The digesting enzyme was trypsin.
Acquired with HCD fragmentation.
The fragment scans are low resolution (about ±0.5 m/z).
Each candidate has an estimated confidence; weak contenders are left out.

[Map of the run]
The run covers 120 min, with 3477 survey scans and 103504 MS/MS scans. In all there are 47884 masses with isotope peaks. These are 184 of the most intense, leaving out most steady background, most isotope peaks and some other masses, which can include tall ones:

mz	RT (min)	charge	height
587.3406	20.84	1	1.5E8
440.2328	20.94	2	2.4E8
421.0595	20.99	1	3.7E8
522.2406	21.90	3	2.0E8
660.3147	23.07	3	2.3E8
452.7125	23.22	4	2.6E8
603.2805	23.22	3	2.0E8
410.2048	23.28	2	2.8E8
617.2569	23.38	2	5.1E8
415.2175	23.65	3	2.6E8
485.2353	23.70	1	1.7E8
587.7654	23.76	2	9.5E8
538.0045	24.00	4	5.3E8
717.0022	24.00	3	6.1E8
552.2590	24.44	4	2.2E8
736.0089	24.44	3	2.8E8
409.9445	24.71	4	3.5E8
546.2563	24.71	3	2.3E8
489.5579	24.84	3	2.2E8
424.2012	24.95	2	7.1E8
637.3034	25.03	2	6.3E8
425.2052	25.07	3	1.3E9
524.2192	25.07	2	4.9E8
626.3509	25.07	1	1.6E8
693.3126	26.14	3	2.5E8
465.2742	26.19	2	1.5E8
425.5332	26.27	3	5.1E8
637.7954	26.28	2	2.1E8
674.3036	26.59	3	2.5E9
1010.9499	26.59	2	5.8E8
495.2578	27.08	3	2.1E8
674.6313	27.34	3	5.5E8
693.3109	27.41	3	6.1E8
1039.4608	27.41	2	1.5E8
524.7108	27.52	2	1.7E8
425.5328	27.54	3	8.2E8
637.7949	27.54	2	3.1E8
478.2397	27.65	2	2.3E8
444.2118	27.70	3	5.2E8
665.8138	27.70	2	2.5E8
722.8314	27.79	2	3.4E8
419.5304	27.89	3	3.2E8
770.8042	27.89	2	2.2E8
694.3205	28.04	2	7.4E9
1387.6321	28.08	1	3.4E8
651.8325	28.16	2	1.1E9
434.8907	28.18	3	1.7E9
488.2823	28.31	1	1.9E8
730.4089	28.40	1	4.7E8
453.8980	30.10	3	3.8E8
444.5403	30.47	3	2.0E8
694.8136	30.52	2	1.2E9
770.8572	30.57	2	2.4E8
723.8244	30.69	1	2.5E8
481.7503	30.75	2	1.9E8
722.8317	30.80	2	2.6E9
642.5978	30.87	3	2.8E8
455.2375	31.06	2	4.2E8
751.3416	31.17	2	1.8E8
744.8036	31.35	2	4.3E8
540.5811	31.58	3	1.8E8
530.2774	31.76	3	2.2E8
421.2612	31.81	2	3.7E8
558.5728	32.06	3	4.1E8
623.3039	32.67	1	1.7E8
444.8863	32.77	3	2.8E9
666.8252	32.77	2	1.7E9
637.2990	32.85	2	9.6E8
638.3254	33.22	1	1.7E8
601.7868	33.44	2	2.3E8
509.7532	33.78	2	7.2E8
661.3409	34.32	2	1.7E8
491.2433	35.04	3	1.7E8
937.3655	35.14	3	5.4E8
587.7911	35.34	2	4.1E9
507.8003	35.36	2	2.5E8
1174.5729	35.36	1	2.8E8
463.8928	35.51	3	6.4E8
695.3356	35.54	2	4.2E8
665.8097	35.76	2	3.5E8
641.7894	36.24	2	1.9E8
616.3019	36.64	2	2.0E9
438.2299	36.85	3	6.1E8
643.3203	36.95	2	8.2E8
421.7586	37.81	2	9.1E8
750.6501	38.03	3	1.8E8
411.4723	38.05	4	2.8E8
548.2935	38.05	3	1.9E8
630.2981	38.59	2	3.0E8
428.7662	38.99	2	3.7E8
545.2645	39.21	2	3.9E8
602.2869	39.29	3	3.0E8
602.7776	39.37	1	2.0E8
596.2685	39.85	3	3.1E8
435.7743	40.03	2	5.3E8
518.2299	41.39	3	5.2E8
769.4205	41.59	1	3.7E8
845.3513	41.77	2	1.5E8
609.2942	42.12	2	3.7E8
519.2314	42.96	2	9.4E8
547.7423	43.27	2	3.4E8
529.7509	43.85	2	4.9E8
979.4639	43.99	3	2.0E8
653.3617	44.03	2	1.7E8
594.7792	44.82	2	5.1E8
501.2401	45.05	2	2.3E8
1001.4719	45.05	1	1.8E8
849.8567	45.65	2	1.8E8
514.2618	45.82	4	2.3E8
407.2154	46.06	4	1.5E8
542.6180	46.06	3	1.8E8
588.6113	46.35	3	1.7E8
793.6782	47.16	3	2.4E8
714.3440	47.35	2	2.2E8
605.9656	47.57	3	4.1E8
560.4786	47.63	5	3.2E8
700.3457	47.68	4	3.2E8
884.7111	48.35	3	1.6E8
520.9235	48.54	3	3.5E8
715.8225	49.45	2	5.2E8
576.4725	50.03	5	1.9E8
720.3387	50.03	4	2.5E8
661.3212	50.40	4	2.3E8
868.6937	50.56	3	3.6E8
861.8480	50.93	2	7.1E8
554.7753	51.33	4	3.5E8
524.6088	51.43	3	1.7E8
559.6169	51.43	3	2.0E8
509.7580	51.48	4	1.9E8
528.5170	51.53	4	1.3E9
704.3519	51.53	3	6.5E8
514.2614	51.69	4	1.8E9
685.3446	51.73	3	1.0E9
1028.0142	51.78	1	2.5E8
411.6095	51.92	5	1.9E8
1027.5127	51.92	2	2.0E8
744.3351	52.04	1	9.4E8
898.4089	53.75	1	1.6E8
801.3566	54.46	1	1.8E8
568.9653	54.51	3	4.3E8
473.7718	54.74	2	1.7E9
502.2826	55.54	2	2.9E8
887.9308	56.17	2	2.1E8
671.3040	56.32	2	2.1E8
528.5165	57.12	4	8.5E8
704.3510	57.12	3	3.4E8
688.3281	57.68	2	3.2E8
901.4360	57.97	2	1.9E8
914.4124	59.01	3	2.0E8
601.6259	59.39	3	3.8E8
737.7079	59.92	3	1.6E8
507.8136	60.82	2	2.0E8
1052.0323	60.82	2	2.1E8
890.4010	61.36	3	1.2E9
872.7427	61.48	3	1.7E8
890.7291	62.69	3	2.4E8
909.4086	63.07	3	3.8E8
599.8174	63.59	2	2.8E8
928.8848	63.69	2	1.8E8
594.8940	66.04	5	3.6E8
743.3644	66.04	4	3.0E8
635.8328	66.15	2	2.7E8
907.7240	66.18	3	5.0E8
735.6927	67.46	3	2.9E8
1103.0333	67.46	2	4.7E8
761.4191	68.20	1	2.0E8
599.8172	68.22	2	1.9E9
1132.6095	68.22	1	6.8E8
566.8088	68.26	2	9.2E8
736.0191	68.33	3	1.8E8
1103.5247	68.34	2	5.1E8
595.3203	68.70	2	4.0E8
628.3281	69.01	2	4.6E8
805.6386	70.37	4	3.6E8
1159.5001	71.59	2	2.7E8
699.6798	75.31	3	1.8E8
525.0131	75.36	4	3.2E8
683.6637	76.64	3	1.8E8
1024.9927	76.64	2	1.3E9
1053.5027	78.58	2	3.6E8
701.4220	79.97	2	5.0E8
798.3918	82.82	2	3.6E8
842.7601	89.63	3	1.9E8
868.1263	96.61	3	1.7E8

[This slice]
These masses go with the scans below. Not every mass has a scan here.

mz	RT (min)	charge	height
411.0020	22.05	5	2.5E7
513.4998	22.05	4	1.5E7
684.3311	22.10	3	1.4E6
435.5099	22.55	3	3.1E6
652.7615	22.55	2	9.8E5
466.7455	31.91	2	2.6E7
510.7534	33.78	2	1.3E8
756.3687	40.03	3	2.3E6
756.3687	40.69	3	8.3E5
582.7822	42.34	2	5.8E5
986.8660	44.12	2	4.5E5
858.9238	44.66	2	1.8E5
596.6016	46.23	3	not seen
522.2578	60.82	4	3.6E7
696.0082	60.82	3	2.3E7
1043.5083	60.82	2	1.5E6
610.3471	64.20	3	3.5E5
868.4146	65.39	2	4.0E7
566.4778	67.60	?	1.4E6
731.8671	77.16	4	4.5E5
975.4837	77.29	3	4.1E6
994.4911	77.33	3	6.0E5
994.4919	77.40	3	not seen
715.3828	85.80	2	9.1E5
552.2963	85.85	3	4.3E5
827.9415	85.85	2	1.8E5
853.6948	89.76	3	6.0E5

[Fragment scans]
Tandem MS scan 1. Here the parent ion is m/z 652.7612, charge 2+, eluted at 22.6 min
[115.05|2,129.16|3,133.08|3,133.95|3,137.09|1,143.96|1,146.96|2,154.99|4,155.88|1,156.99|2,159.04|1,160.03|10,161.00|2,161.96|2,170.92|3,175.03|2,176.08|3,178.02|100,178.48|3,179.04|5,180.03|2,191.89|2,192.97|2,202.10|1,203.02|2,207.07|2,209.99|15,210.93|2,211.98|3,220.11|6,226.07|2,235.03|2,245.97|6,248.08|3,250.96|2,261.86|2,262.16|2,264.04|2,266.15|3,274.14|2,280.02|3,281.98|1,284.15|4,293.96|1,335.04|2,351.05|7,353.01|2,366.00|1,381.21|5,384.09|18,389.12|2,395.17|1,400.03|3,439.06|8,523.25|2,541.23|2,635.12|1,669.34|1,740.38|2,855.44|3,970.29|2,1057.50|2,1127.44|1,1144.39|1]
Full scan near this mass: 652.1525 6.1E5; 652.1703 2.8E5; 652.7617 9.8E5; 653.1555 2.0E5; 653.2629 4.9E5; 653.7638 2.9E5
Proposed peptide: C(cam)SSDWQC(cam)PHK
Conf.: high, 90%
Other candidates: -
Annotated peaks:
m/z 220.11: a2
m/z 381.21: y3
m/z 284.15: y2
m/z 855.44: y6
m/z 248.08: b2
m/z 133.08: a1
m/z 266.15: y2-H2O
m/z 129.16: y1-H2O
m/z 146.96: y1
m/z 1057.50: y8

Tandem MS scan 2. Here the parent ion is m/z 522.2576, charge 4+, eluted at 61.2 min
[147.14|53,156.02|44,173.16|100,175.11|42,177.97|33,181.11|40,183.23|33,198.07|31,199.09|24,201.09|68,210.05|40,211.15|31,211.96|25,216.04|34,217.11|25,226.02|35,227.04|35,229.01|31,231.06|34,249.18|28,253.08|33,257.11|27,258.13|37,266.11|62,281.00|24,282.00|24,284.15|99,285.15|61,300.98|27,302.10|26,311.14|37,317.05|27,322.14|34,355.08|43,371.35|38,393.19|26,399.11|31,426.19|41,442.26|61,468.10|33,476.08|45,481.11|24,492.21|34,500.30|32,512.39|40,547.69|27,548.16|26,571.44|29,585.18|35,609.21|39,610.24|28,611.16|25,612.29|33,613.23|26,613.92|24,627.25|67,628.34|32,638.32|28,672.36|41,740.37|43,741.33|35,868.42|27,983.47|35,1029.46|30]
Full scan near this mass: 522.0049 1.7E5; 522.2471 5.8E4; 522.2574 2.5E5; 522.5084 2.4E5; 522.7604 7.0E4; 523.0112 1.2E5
Proposed peptide: TRHPEMLLRPENC(cam)PAQH
Conf.: very high, 99%
Other candidates: -
Annotated peaks:
m/z 284.15: y2
m/z 266.11: y2-H2O
m/z 156.02: y1
m/z 355.08: y3
m/z 258.13: b2
m/z 311.14: b5++
m/z 492.21: b4
m/z 612.29: y5
m/z 198.07: b3++

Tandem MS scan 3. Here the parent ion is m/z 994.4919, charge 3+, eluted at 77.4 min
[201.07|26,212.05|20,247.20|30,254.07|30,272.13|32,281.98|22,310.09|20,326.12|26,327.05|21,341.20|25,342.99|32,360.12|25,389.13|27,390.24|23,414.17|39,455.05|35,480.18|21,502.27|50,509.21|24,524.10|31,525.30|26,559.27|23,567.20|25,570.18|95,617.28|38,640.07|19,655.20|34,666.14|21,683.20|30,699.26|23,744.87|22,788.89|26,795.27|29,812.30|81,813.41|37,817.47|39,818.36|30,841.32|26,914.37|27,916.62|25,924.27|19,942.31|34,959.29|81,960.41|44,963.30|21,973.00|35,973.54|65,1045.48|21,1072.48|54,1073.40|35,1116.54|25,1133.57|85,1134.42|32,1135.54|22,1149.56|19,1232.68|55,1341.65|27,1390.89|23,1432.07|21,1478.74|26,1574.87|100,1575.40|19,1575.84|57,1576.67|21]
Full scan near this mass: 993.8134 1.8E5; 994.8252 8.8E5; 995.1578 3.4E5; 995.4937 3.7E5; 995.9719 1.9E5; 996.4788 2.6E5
Proposed peptide: (cam)-GPDQDIEFIYTAPSSAVC(cam)GVSLDIGGKK
Conf.: moderate, 70%
Other candidates: -
Annotated peaks:
m/z 1574.87: y16
m/z 570.18: b5
m/z 1133.57: y11
m/z 959.29: b8
m/z 812.30: b7
m/z 973.54: y10
m/z 1232.68: y12
m/z 1072.48: b9
m/z 502.27: y5
m/z 960.41: b8 isotope
m/z 817.47: y8
m/z 617.28: y6
m/z 813.41: b7 isotope
m/z 455.05: b4
m/z 1073.40: b9 isotope
m/z 942.31: b8-NH3
m/z 1134.42: y11 isotope
m/z 683.20: b6
m/z 795.27: b7-NH3
m/z 389.13: y4
m/z 1116.54: y11-NH3
m/z 567.20: y11++
m/z 916.62: y9
m/z 480.18: b8++
m/z 666.14: b6-NH3
m/z 310.09: b3-NH3
m/z 212.05: b2
m/z 924.27: y26+++

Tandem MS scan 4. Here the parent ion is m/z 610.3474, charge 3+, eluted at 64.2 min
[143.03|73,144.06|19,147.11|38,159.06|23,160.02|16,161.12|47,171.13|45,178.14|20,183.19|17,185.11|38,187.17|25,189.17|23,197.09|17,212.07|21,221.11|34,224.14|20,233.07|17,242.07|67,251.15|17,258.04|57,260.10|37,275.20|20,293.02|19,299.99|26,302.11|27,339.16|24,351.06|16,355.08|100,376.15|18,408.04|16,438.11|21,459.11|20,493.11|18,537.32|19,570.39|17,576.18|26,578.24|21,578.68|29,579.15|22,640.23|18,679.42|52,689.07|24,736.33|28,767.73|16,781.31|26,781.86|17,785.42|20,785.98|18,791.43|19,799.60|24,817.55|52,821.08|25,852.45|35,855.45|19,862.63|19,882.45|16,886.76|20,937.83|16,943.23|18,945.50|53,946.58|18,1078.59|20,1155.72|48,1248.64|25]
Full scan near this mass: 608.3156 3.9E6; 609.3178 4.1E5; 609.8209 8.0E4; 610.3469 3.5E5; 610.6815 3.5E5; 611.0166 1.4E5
Proposed peptide: TSAVLSDPLKVELTVEK
Conf.: very high, 99%
Other candidates: -
Annotated peaks:
m/z 242.07: b3-H2O
m/z 945.50: y8
m/z 679.42: y12++
m/z 817.55: y7
m/z 1155.72: y10
m/z 161.12: a2
m/z 147.11: y1
m/z 260.10: b3
m/z 578.68: y10++
m/z 821.08: y15++
m/z 189.17: b2
m/z 785.42: y14++
m/z 946.58: y8 isotope

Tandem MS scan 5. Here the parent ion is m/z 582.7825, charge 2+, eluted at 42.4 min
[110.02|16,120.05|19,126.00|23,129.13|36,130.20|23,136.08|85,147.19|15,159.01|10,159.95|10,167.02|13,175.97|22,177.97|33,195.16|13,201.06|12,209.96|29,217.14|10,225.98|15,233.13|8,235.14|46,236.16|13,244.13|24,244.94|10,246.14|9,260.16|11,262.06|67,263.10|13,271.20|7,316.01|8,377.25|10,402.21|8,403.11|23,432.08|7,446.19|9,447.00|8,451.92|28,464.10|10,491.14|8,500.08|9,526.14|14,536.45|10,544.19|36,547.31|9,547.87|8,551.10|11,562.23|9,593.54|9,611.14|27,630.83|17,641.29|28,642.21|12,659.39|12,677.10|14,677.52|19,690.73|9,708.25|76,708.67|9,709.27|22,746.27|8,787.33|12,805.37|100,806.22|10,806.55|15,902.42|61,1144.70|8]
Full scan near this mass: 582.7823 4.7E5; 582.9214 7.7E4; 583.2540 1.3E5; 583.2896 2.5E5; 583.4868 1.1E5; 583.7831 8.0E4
Proposed peptide: YVPPPFSDDK
Conf.: very high, 99%
Other candidates: -
Annotated peaks:
m/z 805.37: y7
m/z 708.25: y6
m/z 262.06: y2
m/z 902.42: y8
m/z 235.14: a2
m/z 129.13: y1-H2O
m/z 451.92: y8++
m/z 611.14: y5
m/z 244.13: y2-H2O
m/z 403.11: y7++
m/z 120.05: Imm-F
m/z 147.19: y1
m/z 263.10: b2
m/z 787.33: y7-H2O
m/z 806.22: y7 isotope
m/z 464.10: y4
m/z 377.25: y3
m/z 446.19: y4-H2O

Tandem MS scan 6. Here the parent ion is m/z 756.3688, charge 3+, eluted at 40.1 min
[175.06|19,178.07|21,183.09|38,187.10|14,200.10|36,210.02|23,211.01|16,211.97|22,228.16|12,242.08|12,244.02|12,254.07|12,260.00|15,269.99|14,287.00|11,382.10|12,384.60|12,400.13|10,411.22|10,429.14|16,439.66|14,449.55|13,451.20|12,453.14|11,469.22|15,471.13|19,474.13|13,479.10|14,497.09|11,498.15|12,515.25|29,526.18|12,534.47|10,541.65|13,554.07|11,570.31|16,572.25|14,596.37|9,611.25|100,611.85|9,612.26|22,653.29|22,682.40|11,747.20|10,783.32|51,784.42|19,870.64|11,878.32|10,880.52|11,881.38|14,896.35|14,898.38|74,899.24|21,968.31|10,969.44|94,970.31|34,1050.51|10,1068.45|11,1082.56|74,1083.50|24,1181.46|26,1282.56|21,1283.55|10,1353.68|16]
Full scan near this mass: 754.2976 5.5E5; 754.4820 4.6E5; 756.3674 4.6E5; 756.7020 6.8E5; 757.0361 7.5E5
Proposed peptide: QVEGTPSSQATVLAN(deam)GDHGIER
Conf.: very high, 98%
Other candidates: -
Annotated peaks:
m/z 611.25: y5
m/z 969.44: y9
m/z 1082.56: y10
m/z 898.38: y8
m/z 783.32: y7
m/z 200.10: a2
m/z 970.31: y9 isotope
m/z 515.25: b5
m/z 1181.46: y11
m/z 1083.50: y10 isotope
m/z 210.02: b2-H2O
m/z 899.24: y8 isotope
m/z 1282.56: y12
m/z 784.42: y7 isotope
m/z 175.06: y1
m/z 1353.68: y13
m/z 896.35: b9-H2O
m/z 881.38: y8-NH3
m/z 474.13: y4
m/z 498.15: b5-NH3
m/z 228.16: b2
m/z 1068.45: b11-H2O
m/z 1283.55: y12 isotope

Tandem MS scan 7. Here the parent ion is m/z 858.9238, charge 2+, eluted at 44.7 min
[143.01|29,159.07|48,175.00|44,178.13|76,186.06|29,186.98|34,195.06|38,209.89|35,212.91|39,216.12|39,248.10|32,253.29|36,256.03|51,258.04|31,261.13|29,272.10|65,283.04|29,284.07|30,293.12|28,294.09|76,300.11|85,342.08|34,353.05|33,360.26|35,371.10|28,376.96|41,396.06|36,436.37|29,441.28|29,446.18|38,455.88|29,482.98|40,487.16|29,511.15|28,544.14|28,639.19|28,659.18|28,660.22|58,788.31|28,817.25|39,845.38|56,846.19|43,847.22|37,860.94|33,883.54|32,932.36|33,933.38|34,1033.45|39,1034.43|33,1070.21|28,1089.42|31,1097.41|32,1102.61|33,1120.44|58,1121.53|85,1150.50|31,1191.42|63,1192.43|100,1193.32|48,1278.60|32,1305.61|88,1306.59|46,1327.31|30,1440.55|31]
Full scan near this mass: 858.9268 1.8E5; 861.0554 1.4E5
Proposed peptide: EGLILASTSGEGDQSPR
Conf.: very high, 99%
Other candidates: -
Annotated peaks:
m/z 300.11: b3
m/z 272.10: y2 or a3
m/z 1191.42: y12
m/z 1120.44: y11
m/z 845.38: y8
m/z 159.07: a2
m/z 175.00: y1
m/z 1033.45: y10
m/z 186.98: b2
m/z 932.36: y9
m/z 283.04: b3-NH3
m/z 487.16: y4
m/z 659.18: y6
m/z 788.31: y7

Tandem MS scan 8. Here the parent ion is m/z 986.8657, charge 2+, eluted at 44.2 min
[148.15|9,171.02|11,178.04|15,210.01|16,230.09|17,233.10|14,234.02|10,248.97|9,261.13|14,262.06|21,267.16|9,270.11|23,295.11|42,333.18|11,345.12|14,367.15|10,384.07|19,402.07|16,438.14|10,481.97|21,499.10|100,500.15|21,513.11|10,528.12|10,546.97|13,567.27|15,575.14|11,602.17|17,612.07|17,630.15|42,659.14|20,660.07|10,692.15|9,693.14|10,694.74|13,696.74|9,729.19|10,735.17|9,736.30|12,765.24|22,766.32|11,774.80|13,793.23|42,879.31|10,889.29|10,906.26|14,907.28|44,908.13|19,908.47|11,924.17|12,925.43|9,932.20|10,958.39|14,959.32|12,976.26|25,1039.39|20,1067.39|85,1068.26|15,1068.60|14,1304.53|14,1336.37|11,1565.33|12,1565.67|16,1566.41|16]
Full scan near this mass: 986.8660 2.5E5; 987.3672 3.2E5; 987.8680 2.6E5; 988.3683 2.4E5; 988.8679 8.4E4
Proposed peptide: TC(cam)AC(cam)HYNC(cam)PGDNDIFE
Conf.: very high, 99%
Other candidates: -
Annotated peaks:
m/z 1067.39: b8
m/z 907.28: b7
m/z 630.15: b5
m/z 295.11: y2
m/z 793.23: b6
m/z 765.24: a6
m/z 262.06: b2
m/z 908.13: b7 isotope
m/z 602.17: a5
m/z 1068.26: b8 isotope
m/z 906.26: y8
m/z 1336.37: b11
m/z 333.18: b3
m/z 889.29: b7-H2O or y8-NH3
m/z 879.31: a7
m/z 148.15: y1

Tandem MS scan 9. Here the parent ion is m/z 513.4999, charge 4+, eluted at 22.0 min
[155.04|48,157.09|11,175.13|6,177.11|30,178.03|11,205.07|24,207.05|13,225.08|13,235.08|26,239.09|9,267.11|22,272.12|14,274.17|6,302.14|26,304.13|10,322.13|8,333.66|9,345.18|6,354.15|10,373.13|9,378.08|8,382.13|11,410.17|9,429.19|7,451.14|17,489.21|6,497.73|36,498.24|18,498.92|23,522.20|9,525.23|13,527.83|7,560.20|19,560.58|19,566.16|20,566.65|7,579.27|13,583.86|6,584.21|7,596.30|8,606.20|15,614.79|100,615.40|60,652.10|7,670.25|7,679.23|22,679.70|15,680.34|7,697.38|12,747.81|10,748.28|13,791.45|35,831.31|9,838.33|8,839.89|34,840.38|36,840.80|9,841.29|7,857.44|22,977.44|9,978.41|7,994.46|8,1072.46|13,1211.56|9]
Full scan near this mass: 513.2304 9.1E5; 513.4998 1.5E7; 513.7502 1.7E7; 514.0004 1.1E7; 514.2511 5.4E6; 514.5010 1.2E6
Proposed peptide: PGFAPSHEPHHC(cam)TPARPR
Conf.: very high, 99%
Other candidates: -
Annotated peaks:
m/z 614.79: y10++
m/z 155.04: b2
m/z 497.73: y8++
m/z 840.38: y14++
m/z 791.45: y13++
m/z 302.14: b3
m/z 857.44: y7
m/z 679.23: y11++
m/z 566.16: y9++
m/z 560.58: y14+++
m/z 272.12: y2
m/z 579.27: y5-NH3
m/z 748.28: y12++
m/z 697.38: y6
m/z 157.09: y1-H2O
m/z 1211.56: y10-NH3
m/z 410.17: y10+++ or y3-H2O
m/z 977.44: y17++ or y8-NH3
m/z 373.13: b4
m/z 378.08: y9+++
m/z 994.46: y8
m/z 596.30: y5
m/z 670.25: y11-H2O++
m/z 584.21: y15+++
m/z 429.19: y7++
m/z 652.10: y17+++
m/z 274.17: a3
m/z 175.13: y1
m/z 345.18: a4

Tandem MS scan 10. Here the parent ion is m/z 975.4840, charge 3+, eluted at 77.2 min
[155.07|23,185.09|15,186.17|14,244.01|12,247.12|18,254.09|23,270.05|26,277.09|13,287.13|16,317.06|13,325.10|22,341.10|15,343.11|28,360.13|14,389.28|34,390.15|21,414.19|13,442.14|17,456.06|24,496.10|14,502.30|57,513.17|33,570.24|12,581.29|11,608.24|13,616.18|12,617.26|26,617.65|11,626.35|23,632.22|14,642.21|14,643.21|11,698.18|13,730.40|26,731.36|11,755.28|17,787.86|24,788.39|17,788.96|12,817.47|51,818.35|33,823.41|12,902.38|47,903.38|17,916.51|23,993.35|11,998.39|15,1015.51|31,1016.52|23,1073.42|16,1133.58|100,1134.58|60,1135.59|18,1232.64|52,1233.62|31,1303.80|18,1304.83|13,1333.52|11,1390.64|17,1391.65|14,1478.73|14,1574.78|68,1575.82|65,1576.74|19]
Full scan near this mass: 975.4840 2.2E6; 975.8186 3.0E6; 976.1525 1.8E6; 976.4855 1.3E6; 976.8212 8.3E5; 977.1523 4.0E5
Proposed peptide: GPDQDIEFIYTAPSSAVC(cam)GVSLDIGGKK
Conf.: very high, 99%
Other candidates: -
Annotated peaks:
m/z 1133.58: y11
m/z 1574.78: y16
m/z 1575.82: y16 isotope
m/z 1134.58: y11 isotope
m/z 502.30: y5
m/z 1232.64: y12
m/z 817.47: y8
m/z 902.38: b8
m/z 389.28: y4
m/z 513.17: b5
m/z 818.35: y8 isotope
m/z 1233.62: y12 isotope
m/z 1015.51: b9
m/z 730.40: y7
m/z 270.05: b3
m/z 617.26: y6
m/z 787.86: y16++
m/z 626.35: b6
m/z 155.07: b2
m/z 916.51: y9
m/z 1016.52: b9 isotope
m/z 1303.80: y13
m/z 1390.64: y14
m/z 755.28: b7
m/z 903.38: b8 isotope
m/z 998.39: b9-NH3
m/z 1391.65: y14 isotope
m/z 496.10: b5-NH3
m/z 608.24: b6-H2O
m/z 1304.83: y13 isotope
m/z 823.41: y17++
m/z 1333.52: b12-NH3
m/z 731.36: y7 isotope

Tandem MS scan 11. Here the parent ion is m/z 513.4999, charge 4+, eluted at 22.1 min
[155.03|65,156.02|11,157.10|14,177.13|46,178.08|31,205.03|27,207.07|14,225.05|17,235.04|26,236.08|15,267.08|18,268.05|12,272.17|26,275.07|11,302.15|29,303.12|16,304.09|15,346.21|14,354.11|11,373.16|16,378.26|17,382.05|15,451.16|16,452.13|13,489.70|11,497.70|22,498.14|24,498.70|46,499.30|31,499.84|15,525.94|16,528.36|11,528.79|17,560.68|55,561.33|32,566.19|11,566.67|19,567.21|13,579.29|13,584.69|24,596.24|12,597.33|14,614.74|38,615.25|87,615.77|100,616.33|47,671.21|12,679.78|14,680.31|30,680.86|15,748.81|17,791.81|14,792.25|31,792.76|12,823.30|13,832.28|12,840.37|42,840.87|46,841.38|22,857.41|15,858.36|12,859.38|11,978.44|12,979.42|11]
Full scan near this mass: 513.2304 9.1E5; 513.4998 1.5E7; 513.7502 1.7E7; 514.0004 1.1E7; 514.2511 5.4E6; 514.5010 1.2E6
Same precursor as scan 9 and at about the same time. Recurring here: scan 9's b3, b4, y2, y5, y7, y10++, y14++ and y14+++.
Proposed peptide: PGFAPSHEPHHC(cam)TPARPR
Conf.: very high, 99%
Other candidates: -
Annotated peaks:
m/z 615.25: y10++
m/z 155.03: b2
m/z 560.68: y14+++
m/z 840.37: y14++
m/z 499.30: y4
m/z 302.15: b3
m/z 272.17: y2
m/z 566.67: y9++
m/z 373.16: b4
m/z 857.41: y7
m/z 157.10: y1-H2O
m/z 823.30: b8
m/z 579.29: y5-NH3
m/z 596.24: y5

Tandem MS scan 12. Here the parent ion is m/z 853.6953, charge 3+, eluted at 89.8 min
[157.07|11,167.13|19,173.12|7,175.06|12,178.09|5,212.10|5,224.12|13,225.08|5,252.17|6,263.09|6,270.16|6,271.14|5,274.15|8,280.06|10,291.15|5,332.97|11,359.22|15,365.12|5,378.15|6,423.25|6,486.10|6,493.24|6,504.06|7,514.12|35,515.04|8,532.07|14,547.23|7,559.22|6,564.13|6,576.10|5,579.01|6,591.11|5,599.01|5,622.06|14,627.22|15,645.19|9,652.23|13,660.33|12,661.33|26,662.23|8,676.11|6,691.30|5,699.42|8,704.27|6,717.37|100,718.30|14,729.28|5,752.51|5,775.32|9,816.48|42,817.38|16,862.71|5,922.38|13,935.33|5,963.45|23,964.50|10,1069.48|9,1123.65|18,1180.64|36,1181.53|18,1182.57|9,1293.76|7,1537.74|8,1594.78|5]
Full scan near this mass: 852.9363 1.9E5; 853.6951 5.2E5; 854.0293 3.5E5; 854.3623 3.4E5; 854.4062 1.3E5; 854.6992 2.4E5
Proposed peptide: C(pyrocam)FGPSIC(cam)C(cam)GDELGC(cam)FVGTAEALR
Conf.: moderate, 70%
Other candidates: -
Annotated peaks:
m/z 717.37: y7
m/z 816.48: y8
m/z 1180.64: y11
m/z 514.12: b5-H2O
m/z 963.45: y9
m/z 1181.53: y11 isotope
m/z 1123.65: y10
m/z 817.38: y8 isotope
m/z 627.22: b6-H2O
m/z 359.22: y3
m/z 718.30: y7 isotope
m/z 532.07: b5
m/z 175.06: y1
m/z 660.33: y6
m/z 157.07: y1-H2O
m/z 964.50: y9 isotope
m/z 280.06: y5++
m/z 645.19: b6
m/z 699.42: y7-H2O
m/z 1537.74: y14
m/z 515.04: b5-H2O isotope
m/z 1293.76: y12
m/z 270.16: y2-H2O
m/z 263.09: a2
m/z 559.22: y5
m/z 291.15: b2
m/z 1594.78: y15

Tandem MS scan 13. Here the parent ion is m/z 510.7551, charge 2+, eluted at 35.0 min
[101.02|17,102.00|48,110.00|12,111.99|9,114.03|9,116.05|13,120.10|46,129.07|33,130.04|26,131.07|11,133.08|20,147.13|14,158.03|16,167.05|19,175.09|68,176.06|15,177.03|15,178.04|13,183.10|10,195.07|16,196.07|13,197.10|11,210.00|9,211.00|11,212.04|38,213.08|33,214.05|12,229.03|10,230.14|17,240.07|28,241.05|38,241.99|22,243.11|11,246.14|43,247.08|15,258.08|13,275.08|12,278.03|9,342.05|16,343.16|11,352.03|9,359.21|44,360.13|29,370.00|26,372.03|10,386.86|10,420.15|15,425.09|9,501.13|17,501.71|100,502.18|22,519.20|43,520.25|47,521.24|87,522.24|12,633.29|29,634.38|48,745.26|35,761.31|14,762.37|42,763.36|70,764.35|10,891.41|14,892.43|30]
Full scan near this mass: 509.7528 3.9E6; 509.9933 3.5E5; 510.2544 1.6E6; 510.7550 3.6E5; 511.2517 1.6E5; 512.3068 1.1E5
Proposed peptide: EQEDMLKK
Conf.: very high, 99%
Other candidates: -
Annotated peaks:
m/z 501.71: precursor-H2O++
m/z 763.36: y6
m/z 102.00: a1
m/z 634.38: y5
m/z 359.21: a3
m/z 519.20: y4
m/z 241.05: b2-NH3
m/z 129.07: y1-H2O
m/z 633.29: b5
m/z 240.07: b2-H2O
m/z 370.00: b3-NH3
m/z 230.14: a2
m/z 891.41: y7
m/z 147.13: y1
m/z 258.08: b2
m/z 275.08: y2
m/z 764.35: y6 isotope

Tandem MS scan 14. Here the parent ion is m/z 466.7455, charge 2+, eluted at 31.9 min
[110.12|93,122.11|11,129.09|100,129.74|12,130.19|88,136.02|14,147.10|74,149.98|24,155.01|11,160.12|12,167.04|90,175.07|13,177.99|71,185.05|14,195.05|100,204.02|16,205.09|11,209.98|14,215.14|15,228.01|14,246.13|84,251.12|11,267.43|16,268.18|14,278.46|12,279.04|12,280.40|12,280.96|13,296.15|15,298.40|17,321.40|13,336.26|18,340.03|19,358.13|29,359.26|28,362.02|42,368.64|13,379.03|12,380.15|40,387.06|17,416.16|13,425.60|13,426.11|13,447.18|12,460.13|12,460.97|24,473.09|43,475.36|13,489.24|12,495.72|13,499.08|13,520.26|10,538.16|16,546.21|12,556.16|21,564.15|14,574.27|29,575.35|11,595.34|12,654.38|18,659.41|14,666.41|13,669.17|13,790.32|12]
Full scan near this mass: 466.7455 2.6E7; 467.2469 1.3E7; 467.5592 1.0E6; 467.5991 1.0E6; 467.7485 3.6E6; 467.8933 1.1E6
Proposed peptide: GHYDTLVK
Conf.: very high, 99%
Other candidates: -
Annotated peaks:
m/z 129.09: y1-H2O
m/z 195.05: b2
m/z 110.12: Imm-H
m/z 167.04: a2
m/z 246.13: y2
m/z 147.10: y1
m/z 473.09: b4
m/z 358.13: b3
m/z 574.27: b5
m/z 359.26: y3
m/z 556.16: b5-H2O
m/z 340.03: b3-H2O
m/z 136.02: Imm-Y
m/z 575.35: y5

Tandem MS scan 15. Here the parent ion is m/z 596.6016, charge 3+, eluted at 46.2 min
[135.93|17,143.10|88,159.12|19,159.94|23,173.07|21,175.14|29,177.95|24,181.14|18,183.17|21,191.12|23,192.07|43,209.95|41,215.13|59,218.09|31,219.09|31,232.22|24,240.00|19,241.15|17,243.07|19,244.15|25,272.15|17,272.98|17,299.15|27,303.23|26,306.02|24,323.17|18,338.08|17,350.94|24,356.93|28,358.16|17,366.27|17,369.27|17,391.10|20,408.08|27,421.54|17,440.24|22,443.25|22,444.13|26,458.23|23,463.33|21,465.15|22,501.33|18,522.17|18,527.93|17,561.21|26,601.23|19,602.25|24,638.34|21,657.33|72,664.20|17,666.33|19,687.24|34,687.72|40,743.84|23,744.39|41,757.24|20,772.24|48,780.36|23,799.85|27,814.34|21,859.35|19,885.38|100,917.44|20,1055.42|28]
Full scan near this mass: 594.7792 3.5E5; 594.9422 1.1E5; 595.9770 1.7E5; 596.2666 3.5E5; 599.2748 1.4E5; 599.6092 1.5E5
Proposed peptide: not identified

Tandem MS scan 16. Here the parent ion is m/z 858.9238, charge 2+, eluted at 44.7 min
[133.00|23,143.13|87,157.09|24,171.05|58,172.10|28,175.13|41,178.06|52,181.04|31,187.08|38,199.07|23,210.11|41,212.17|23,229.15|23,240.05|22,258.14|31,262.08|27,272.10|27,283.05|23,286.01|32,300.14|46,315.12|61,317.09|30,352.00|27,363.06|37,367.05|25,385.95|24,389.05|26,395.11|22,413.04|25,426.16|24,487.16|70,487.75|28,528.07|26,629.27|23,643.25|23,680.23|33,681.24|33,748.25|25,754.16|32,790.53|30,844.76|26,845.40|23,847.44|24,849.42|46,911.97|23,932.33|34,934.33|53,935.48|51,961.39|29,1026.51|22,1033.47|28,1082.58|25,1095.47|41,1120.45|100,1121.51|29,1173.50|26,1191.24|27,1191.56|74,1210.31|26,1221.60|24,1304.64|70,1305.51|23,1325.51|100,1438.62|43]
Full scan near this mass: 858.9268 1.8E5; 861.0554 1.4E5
The same precursor as scan 7 and at about the same time. Recurring here: scan 7's b3, y1, y4, y8, y9, y10, y11 and y12.
Proposed peptide: EGLILASTSGEGDQSPR
Conf.: very high, 99%
Other candidates: -
Annotated peaks:
m/z 1120.45: y11
m/z 1191.56: y12
m/z 487.16: y4
m/z 1304.64: y13
m/z 849.42: precursor-H2O++
m/z 300.14: b3
m/z 175.13: y1
m/z 187.08: b2
m/z 932.33: y9
m/z 1121.51: y11 isotope
m/z 1033.47: y10
m/z 272.10: y2 or a3
m/z 1173.50: y12-H2O
m/z 157.09: y1-H2O
m/z 845.40: y8
m/z 1305.51: y13 isotope
m/z 395.11: b4-H2O

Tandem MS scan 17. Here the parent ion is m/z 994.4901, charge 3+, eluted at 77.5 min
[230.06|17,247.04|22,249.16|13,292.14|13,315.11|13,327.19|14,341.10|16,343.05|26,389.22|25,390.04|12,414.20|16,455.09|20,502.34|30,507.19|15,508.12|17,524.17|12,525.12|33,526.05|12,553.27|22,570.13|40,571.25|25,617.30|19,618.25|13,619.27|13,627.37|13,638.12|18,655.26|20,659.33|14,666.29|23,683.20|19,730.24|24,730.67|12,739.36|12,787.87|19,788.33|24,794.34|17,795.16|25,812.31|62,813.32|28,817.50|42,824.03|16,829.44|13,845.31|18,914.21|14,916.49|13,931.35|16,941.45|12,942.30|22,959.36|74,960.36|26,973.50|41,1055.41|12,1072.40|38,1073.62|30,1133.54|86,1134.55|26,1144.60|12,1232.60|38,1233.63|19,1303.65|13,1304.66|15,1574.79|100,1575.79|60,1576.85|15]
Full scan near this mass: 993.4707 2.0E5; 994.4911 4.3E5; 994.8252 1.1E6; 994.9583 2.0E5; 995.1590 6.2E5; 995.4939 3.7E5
Against scan 10, this peptide measures about 57.02 Da heavier. The peaks in common include that scan's y6, y8, y9, y11, y12, y13, y16 and y16++. Moved by the same mass: scan 10's b3 to 327.19, b5 to 570.13, b6 to 683.20, b7 to 812.31, b8 to 959.36.
Proposed peptide: (cam)-GPDQDIEFIYTAPSSAVC(cam)GVSLDIGGKK
Conf.: low, 50%
Other candidates: GPD(cam)QDIEFIYTAPSSAVC(cam)GVSLDIGGKK (very low, 15%)
Same sequence; the site is what is uncertain.
Annotated peaks (first sequence):
m/z 1574.79: y16
m/z 1133.54: y11
m/z 959.36: b8
m/z 812.31: b7
m/z 1575.79: y16 isotope
m/z 817.50: y8
m/z 973.50: y10
m/z 570.13: b5
m/z 1072.40: b9
m/z 1232.60: y12
m/z 502.34: y5
m/z 813.32: b7 isotope
m/z 960.36: b8 isotope
m/z 1134.55: y11 isotope
m/z 389.22: y4
m/z 788.33: y16++
m/z 666.29: b6-NH3
m/z 942.30: b8-NH3
m/z 655.26: a6
m/z 455.09: b4
m/z 617.30: y6
m/z 683.20: b6
m/z 1233.63: y12 isotope
m/z 794.34: b7-H2O
m/z 931.35: a8
m/z 327.19: b3
m/z 1303.65: y13
m/z 916.49: y9
m/z 315.11: y3-NH3
m/z 1055.41: b9-NH3
m/z 739.36: y15++

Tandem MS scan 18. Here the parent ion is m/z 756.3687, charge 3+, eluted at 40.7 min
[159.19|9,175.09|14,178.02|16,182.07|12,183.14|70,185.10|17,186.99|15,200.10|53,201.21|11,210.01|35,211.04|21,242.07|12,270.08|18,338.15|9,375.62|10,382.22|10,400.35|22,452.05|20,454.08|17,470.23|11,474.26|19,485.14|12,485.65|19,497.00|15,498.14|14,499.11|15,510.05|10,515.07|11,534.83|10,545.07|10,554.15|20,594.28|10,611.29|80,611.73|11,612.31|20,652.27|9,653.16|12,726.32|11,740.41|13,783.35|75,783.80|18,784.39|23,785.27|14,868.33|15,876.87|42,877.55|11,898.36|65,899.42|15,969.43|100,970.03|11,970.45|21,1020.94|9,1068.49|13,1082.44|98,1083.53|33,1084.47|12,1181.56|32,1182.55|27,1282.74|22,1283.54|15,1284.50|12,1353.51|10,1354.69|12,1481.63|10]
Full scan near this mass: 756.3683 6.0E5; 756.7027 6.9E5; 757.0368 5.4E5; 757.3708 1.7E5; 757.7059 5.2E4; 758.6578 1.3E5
The same precursor as scan 6. The peaks in common include scan 6's y5, y7, y8, y9, y10, y11, y12 and y13.
Proposed peptide: QVEGTPSSQATVLAN(deam)GDHGIER
Conf.: very high, 98%
Other candidates: -
Annotated peaks:
m/z 969.43: y9
m/z 1082.44: y10
m/z 611.29: y5
m/z 783.35: y7
m/z 898.36: y8
m/z 200.10: a2
m/z 876.87: y17++
m/z 210.01: b2-H2O
m/z 1083.53: y10 isotope
m/z 1181.56: y11
m/z 1182.55: y11 isotope
m/z 1282.74: y12
m/z 452.05: y13+++
m/z 474.26: y4
m/z 1283.54: y12 isotope
m/z 899.42: y8 isotope
m/z 175.09: y1
m/z 1068.49: b11-H2O
m/z 726.32: y6
m/z 1481.63: y14
m/z 1353.51: y13
m/z 534.83: b11-H2O++
m/z 594.28: b6-H2O or y5-NH3
m/z 1020.94: y20++

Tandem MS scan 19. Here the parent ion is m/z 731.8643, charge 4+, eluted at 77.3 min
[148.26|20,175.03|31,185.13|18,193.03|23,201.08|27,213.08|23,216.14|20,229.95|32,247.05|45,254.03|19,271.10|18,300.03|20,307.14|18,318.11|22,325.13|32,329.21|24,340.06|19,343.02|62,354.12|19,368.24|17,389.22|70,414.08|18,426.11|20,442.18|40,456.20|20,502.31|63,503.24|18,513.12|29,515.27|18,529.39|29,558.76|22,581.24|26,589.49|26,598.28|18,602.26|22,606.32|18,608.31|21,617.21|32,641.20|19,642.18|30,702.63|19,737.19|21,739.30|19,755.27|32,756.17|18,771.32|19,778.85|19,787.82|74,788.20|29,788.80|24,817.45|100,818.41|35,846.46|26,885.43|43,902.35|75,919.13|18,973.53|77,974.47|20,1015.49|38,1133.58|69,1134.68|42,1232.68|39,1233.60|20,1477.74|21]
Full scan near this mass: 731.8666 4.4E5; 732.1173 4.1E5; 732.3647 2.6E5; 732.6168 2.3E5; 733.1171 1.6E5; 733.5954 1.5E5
Same neutral mass as scan 10, at another charge and at about the same time. The peaks in common include scan 10's b9, y4, y5, y6, y8, y11, y12 and y16++.
Proposed peptide: GPDQDIEFIYTAPSSAVC(cam)GVSLDIGGKK
Conf.: very high, 99%
Other candidates: -
Annotated peaks:
m/z 817.45: y8
m/z 973.53: y10
m/z 902.35: b8
m/z 787.82: y16++
m/z 389.22: y4
m/z 1133.58: y11
m/z 502.31: y5
m/z 1134.68: y11 isotope
m/z 1232.68: y12
m/z 1015.49: b9
m/z 818.41: y8 isotope
m/z 755.27: b7
m/z 617.21: y6
m/z 513.12: b5
m/z 737.19: b7-H2O
m/z 1477.74: y15
m/z 974.47: y10 isotope
m/z 1233.60: y12 isotope
m/z 739.30: y15++
m/z 778.85: y16-H2O++
m/z 756.17: b7 isotope
m/z 598.28: a6
m/z 503.24: y5 isotope

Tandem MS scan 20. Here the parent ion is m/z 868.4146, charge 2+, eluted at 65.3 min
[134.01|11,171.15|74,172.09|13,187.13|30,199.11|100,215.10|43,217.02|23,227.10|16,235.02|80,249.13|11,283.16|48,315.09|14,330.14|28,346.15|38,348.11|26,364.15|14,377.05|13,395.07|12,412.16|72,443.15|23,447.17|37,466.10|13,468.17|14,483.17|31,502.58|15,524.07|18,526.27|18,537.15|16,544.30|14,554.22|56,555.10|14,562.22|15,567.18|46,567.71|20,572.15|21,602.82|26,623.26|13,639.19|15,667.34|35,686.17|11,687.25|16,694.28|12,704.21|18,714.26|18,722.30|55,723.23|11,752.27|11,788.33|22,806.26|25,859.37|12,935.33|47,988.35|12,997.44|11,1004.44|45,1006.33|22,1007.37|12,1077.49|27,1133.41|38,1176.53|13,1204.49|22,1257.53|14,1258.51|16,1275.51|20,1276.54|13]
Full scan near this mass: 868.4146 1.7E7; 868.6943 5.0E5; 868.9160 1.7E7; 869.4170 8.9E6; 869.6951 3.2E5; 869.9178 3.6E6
Proposed peptide: VVFTDC(cam)PGQEAALLTD
Conf.: very high, 99%
Other candidates: -
Annotated peaks:
m/z 199.11: b2
m/z 235.02: y2
m/z 171.15: a2
m/z 722.30: b6
m/z 1004.44: b9
m/z 1133.41: b10
m/z 346.15: b3
m/z 447.17: b4
m/z 330.14: y3-H2O
m/z 348.11: y3
m/z 217.02: y2-H2O
m/z 443.15: y4-H2O
m/z 1204.49: b11
m/z 1275.51: b12
m/z 704.21: b6-H2O
m/z 1258.51: b12-NH3
m/z 562.22: b5
m/z 544.30: b5-H2O
m/z 1257.53: b12-H2O
m/z 1276.54: b12 isotope
m/z 1176.53: a11
m/z 859.37: precursor-H2O++
m/z 694.28: a6
m/z 134.01: y1
m/z 997.44: y10-NH3
m/z 723.23: b6 isotope

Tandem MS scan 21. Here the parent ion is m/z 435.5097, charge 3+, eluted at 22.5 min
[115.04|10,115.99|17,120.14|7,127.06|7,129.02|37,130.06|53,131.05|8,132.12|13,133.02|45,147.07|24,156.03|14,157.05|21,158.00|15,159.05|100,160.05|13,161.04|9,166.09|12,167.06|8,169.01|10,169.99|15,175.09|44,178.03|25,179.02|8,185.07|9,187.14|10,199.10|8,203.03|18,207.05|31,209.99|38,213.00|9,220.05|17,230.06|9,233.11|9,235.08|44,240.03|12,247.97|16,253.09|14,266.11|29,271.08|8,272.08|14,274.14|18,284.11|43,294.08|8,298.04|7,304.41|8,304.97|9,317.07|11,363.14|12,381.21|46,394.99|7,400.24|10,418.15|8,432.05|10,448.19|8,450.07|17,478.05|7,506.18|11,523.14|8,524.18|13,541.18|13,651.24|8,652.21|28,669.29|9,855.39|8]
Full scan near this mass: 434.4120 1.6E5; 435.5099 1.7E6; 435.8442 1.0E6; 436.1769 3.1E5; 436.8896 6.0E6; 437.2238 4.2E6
Same neutral mass as scan 1, at another charge and at about the same time. The peaks in common include that scan's b2, y1, y2, y3 and y6.
Proposed peptide: C(cam)SSDWQC(cam)PHK
Conf.: very high, 99%
Other candidates: -
Annotated peaks:
m/z 159.05: Imm-W
m/z 130.06: y1-NH3
m/z 381.21: y3
m/z 133.02: a1
m/z 284.11: y2
m/z 129.02: y1-H2O
m/z 266.11: y2-H2O
m/z 652.21: y5-NH3
m/z 147.07: y1
m/z 450.07: b4
m/z 220.05: a2
m/z 247.97: b2
m/z 541.18: y4
m/z 524.18: y4-NH3
m/z 363.14: y3-H2O
m/z 317.07: b3-H2O
m/z 432.05: b4-H2O
m/z 669.29: y5
m/z 230.06: b2-H2O
m/z 855.39: y6
m/z 523.14: y4-H2O
m/z 271.08: y4++

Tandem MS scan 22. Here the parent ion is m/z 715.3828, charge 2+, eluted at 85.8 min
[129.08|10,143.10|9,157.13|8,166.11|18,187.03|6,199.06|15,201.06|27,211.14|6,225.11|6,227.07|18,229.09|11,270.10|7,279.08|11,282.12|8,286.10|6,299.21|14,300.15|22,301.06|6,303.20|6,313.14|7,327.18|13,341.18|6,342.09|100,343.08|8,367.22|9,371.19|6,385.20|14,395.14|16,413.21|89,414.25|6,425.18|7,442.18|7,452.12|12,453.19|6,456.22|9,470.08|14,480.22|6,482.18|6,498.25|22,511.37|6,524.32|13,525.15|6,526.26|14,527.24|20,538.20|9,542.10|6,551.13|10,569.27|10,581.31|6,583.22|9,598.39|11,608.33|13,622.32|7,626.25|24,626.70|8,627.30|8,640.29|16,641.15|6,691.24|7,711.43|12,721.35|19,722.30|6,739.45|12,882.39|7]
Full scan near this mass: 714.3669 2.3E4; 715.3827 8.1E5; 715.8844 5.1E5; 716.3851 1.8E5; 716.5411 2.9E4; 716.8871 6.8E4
Proposed peptide: EVALGVGIPEDAIF
Conf.: very high, 99%
Other candidates: -
Annotated peaks:
m/z 413.21: b4
m/z 201.06: a2
m/z 626.25: b7
m/z 300.15: b3
m/z 721.35: b8-H2O
m/z 166.11: y1
m/z 395.14: b4-H2O
m/z 385.20: a4
m/z 608.33: b7-H2O
m/z 739.45: b8
m/z 711.43: a8
m/z 229.09: b2
m/z 279.08: y2
m/z 569.27: b6
m/z 282.12: b3-H2O
m/z 691.24: y6
m/z 442.18: a5
m/z 414.25: b4 isotope
m/z 722.30: b8-H2O isotope
m/z 211.14: b2-H2O

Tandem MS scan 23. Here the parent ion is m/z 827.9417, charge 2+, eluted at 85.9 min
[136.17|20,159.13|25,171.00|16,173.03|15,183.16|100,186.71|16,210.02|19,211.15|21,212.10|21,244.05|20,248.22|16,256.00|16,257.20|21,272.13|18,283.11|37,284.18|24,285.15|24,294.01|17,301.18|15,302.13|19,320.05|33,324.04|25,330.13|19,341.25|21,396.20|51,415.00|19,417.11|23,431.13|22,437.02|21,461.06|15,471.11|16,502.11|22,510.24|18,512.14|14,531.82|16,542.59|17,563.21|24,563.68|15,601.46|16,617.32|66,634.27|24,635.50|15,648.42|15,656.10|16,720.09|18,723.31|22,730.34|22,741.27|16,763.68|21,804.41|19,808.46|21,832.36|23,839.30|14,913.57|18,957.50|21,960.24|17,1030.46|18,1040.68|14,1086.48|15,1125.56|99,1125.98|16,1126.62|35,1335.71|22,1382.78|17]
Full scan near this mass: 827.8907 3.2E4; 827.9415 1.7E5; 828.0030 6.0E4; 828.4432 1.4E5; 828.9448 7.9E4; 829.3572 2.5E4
Proposed peptide: DGFPIPANIIWHFK
Conf.: very high, 99%
Other candidates: -
Annotated peaks:
m/z 1125.56: y9
m/z 617.32: y4
m/z 320.05: b3
m/z 159.13: Imm-W
m/z 563.21: y9++
m/z 417.11: b4
m/z 1335.71: y11
m/z 431.13: y3
m/z 730.34: y5
m/z 957.50: y7
m/z 302.13: b3-H2O
m/z 294.01: y2
m/z 173.03: b2
m/z 512.14: b5-H2O

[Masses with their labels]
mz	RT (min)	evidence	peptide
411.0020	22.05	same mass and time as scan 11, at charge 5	PGFAPSHEPHHC(cam)TPARPR
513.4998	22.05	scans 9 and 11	PGFAPSHEPHHC(cam)TPARPR
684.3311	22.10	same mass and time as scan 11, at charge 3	PGFAPSHEPHHC(cam)TPARPR
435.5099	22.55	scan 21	C(cam)SSDWQC(cam)PHK
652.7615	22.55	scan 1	C(cam)SSDWQC(cam)PHK
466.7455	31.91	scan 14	GHYDTLVK
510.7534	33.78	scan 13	EQEDMLKK
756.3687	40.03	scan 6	QVEGTPSSQATVLAN(deam)GDHGIER
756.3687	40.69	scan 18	QVEGTPSSQATVLAN(deam)GDHGIER
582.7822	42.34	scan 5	YVPPPFSDDK
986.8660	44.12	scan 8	TC(cam)AC(cam)HYNC(cam)PGDNDIFE
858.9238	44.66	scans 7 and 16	EGLILASTSGEGDQSPR
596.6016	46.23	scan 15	no label
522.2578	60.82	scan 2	TRHPEMLLRPENC(cam)PAQH
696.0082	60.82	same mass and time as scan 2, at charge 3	TRHPEMLLRPENC(cam)PAQH
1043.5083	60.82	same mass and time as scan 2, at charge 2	TRHPEMLLRPENC(cam)PAQH
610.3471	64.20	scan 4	TSAVLSDPLKVELTVEK
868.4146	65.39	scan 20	VVFTDC(cam)PGQEAALLTD
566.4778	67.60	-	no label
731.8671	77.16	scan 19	GPDQDIEFIYTAPSSAVC(cam)GVSLDIGGKK
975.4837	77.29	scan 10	GPDQDIEFIYTAPSSAVC(cam)GVSLDIGGKK
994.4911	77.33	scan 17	(cam)-GPDQDIEFIYTAPSSAVC(cam)GVSLDIGGKK (uncertain)
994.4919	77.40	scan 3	(cam)-GPDQDIEFIYTAPSSAVC(cam)GVSLDIGGKK (uncertain)
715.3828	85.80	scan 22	EVALGVGIPEDAIF
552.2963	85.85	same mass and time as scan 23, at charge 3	DGFPIPANIIWHFK
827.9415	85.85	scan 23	DGFPIPANIIWHFK
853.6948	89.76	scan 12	C(pyrocam)FGPSIC(cam)C(cam)GDELGC(cam)FVGTAEALR (uncertain)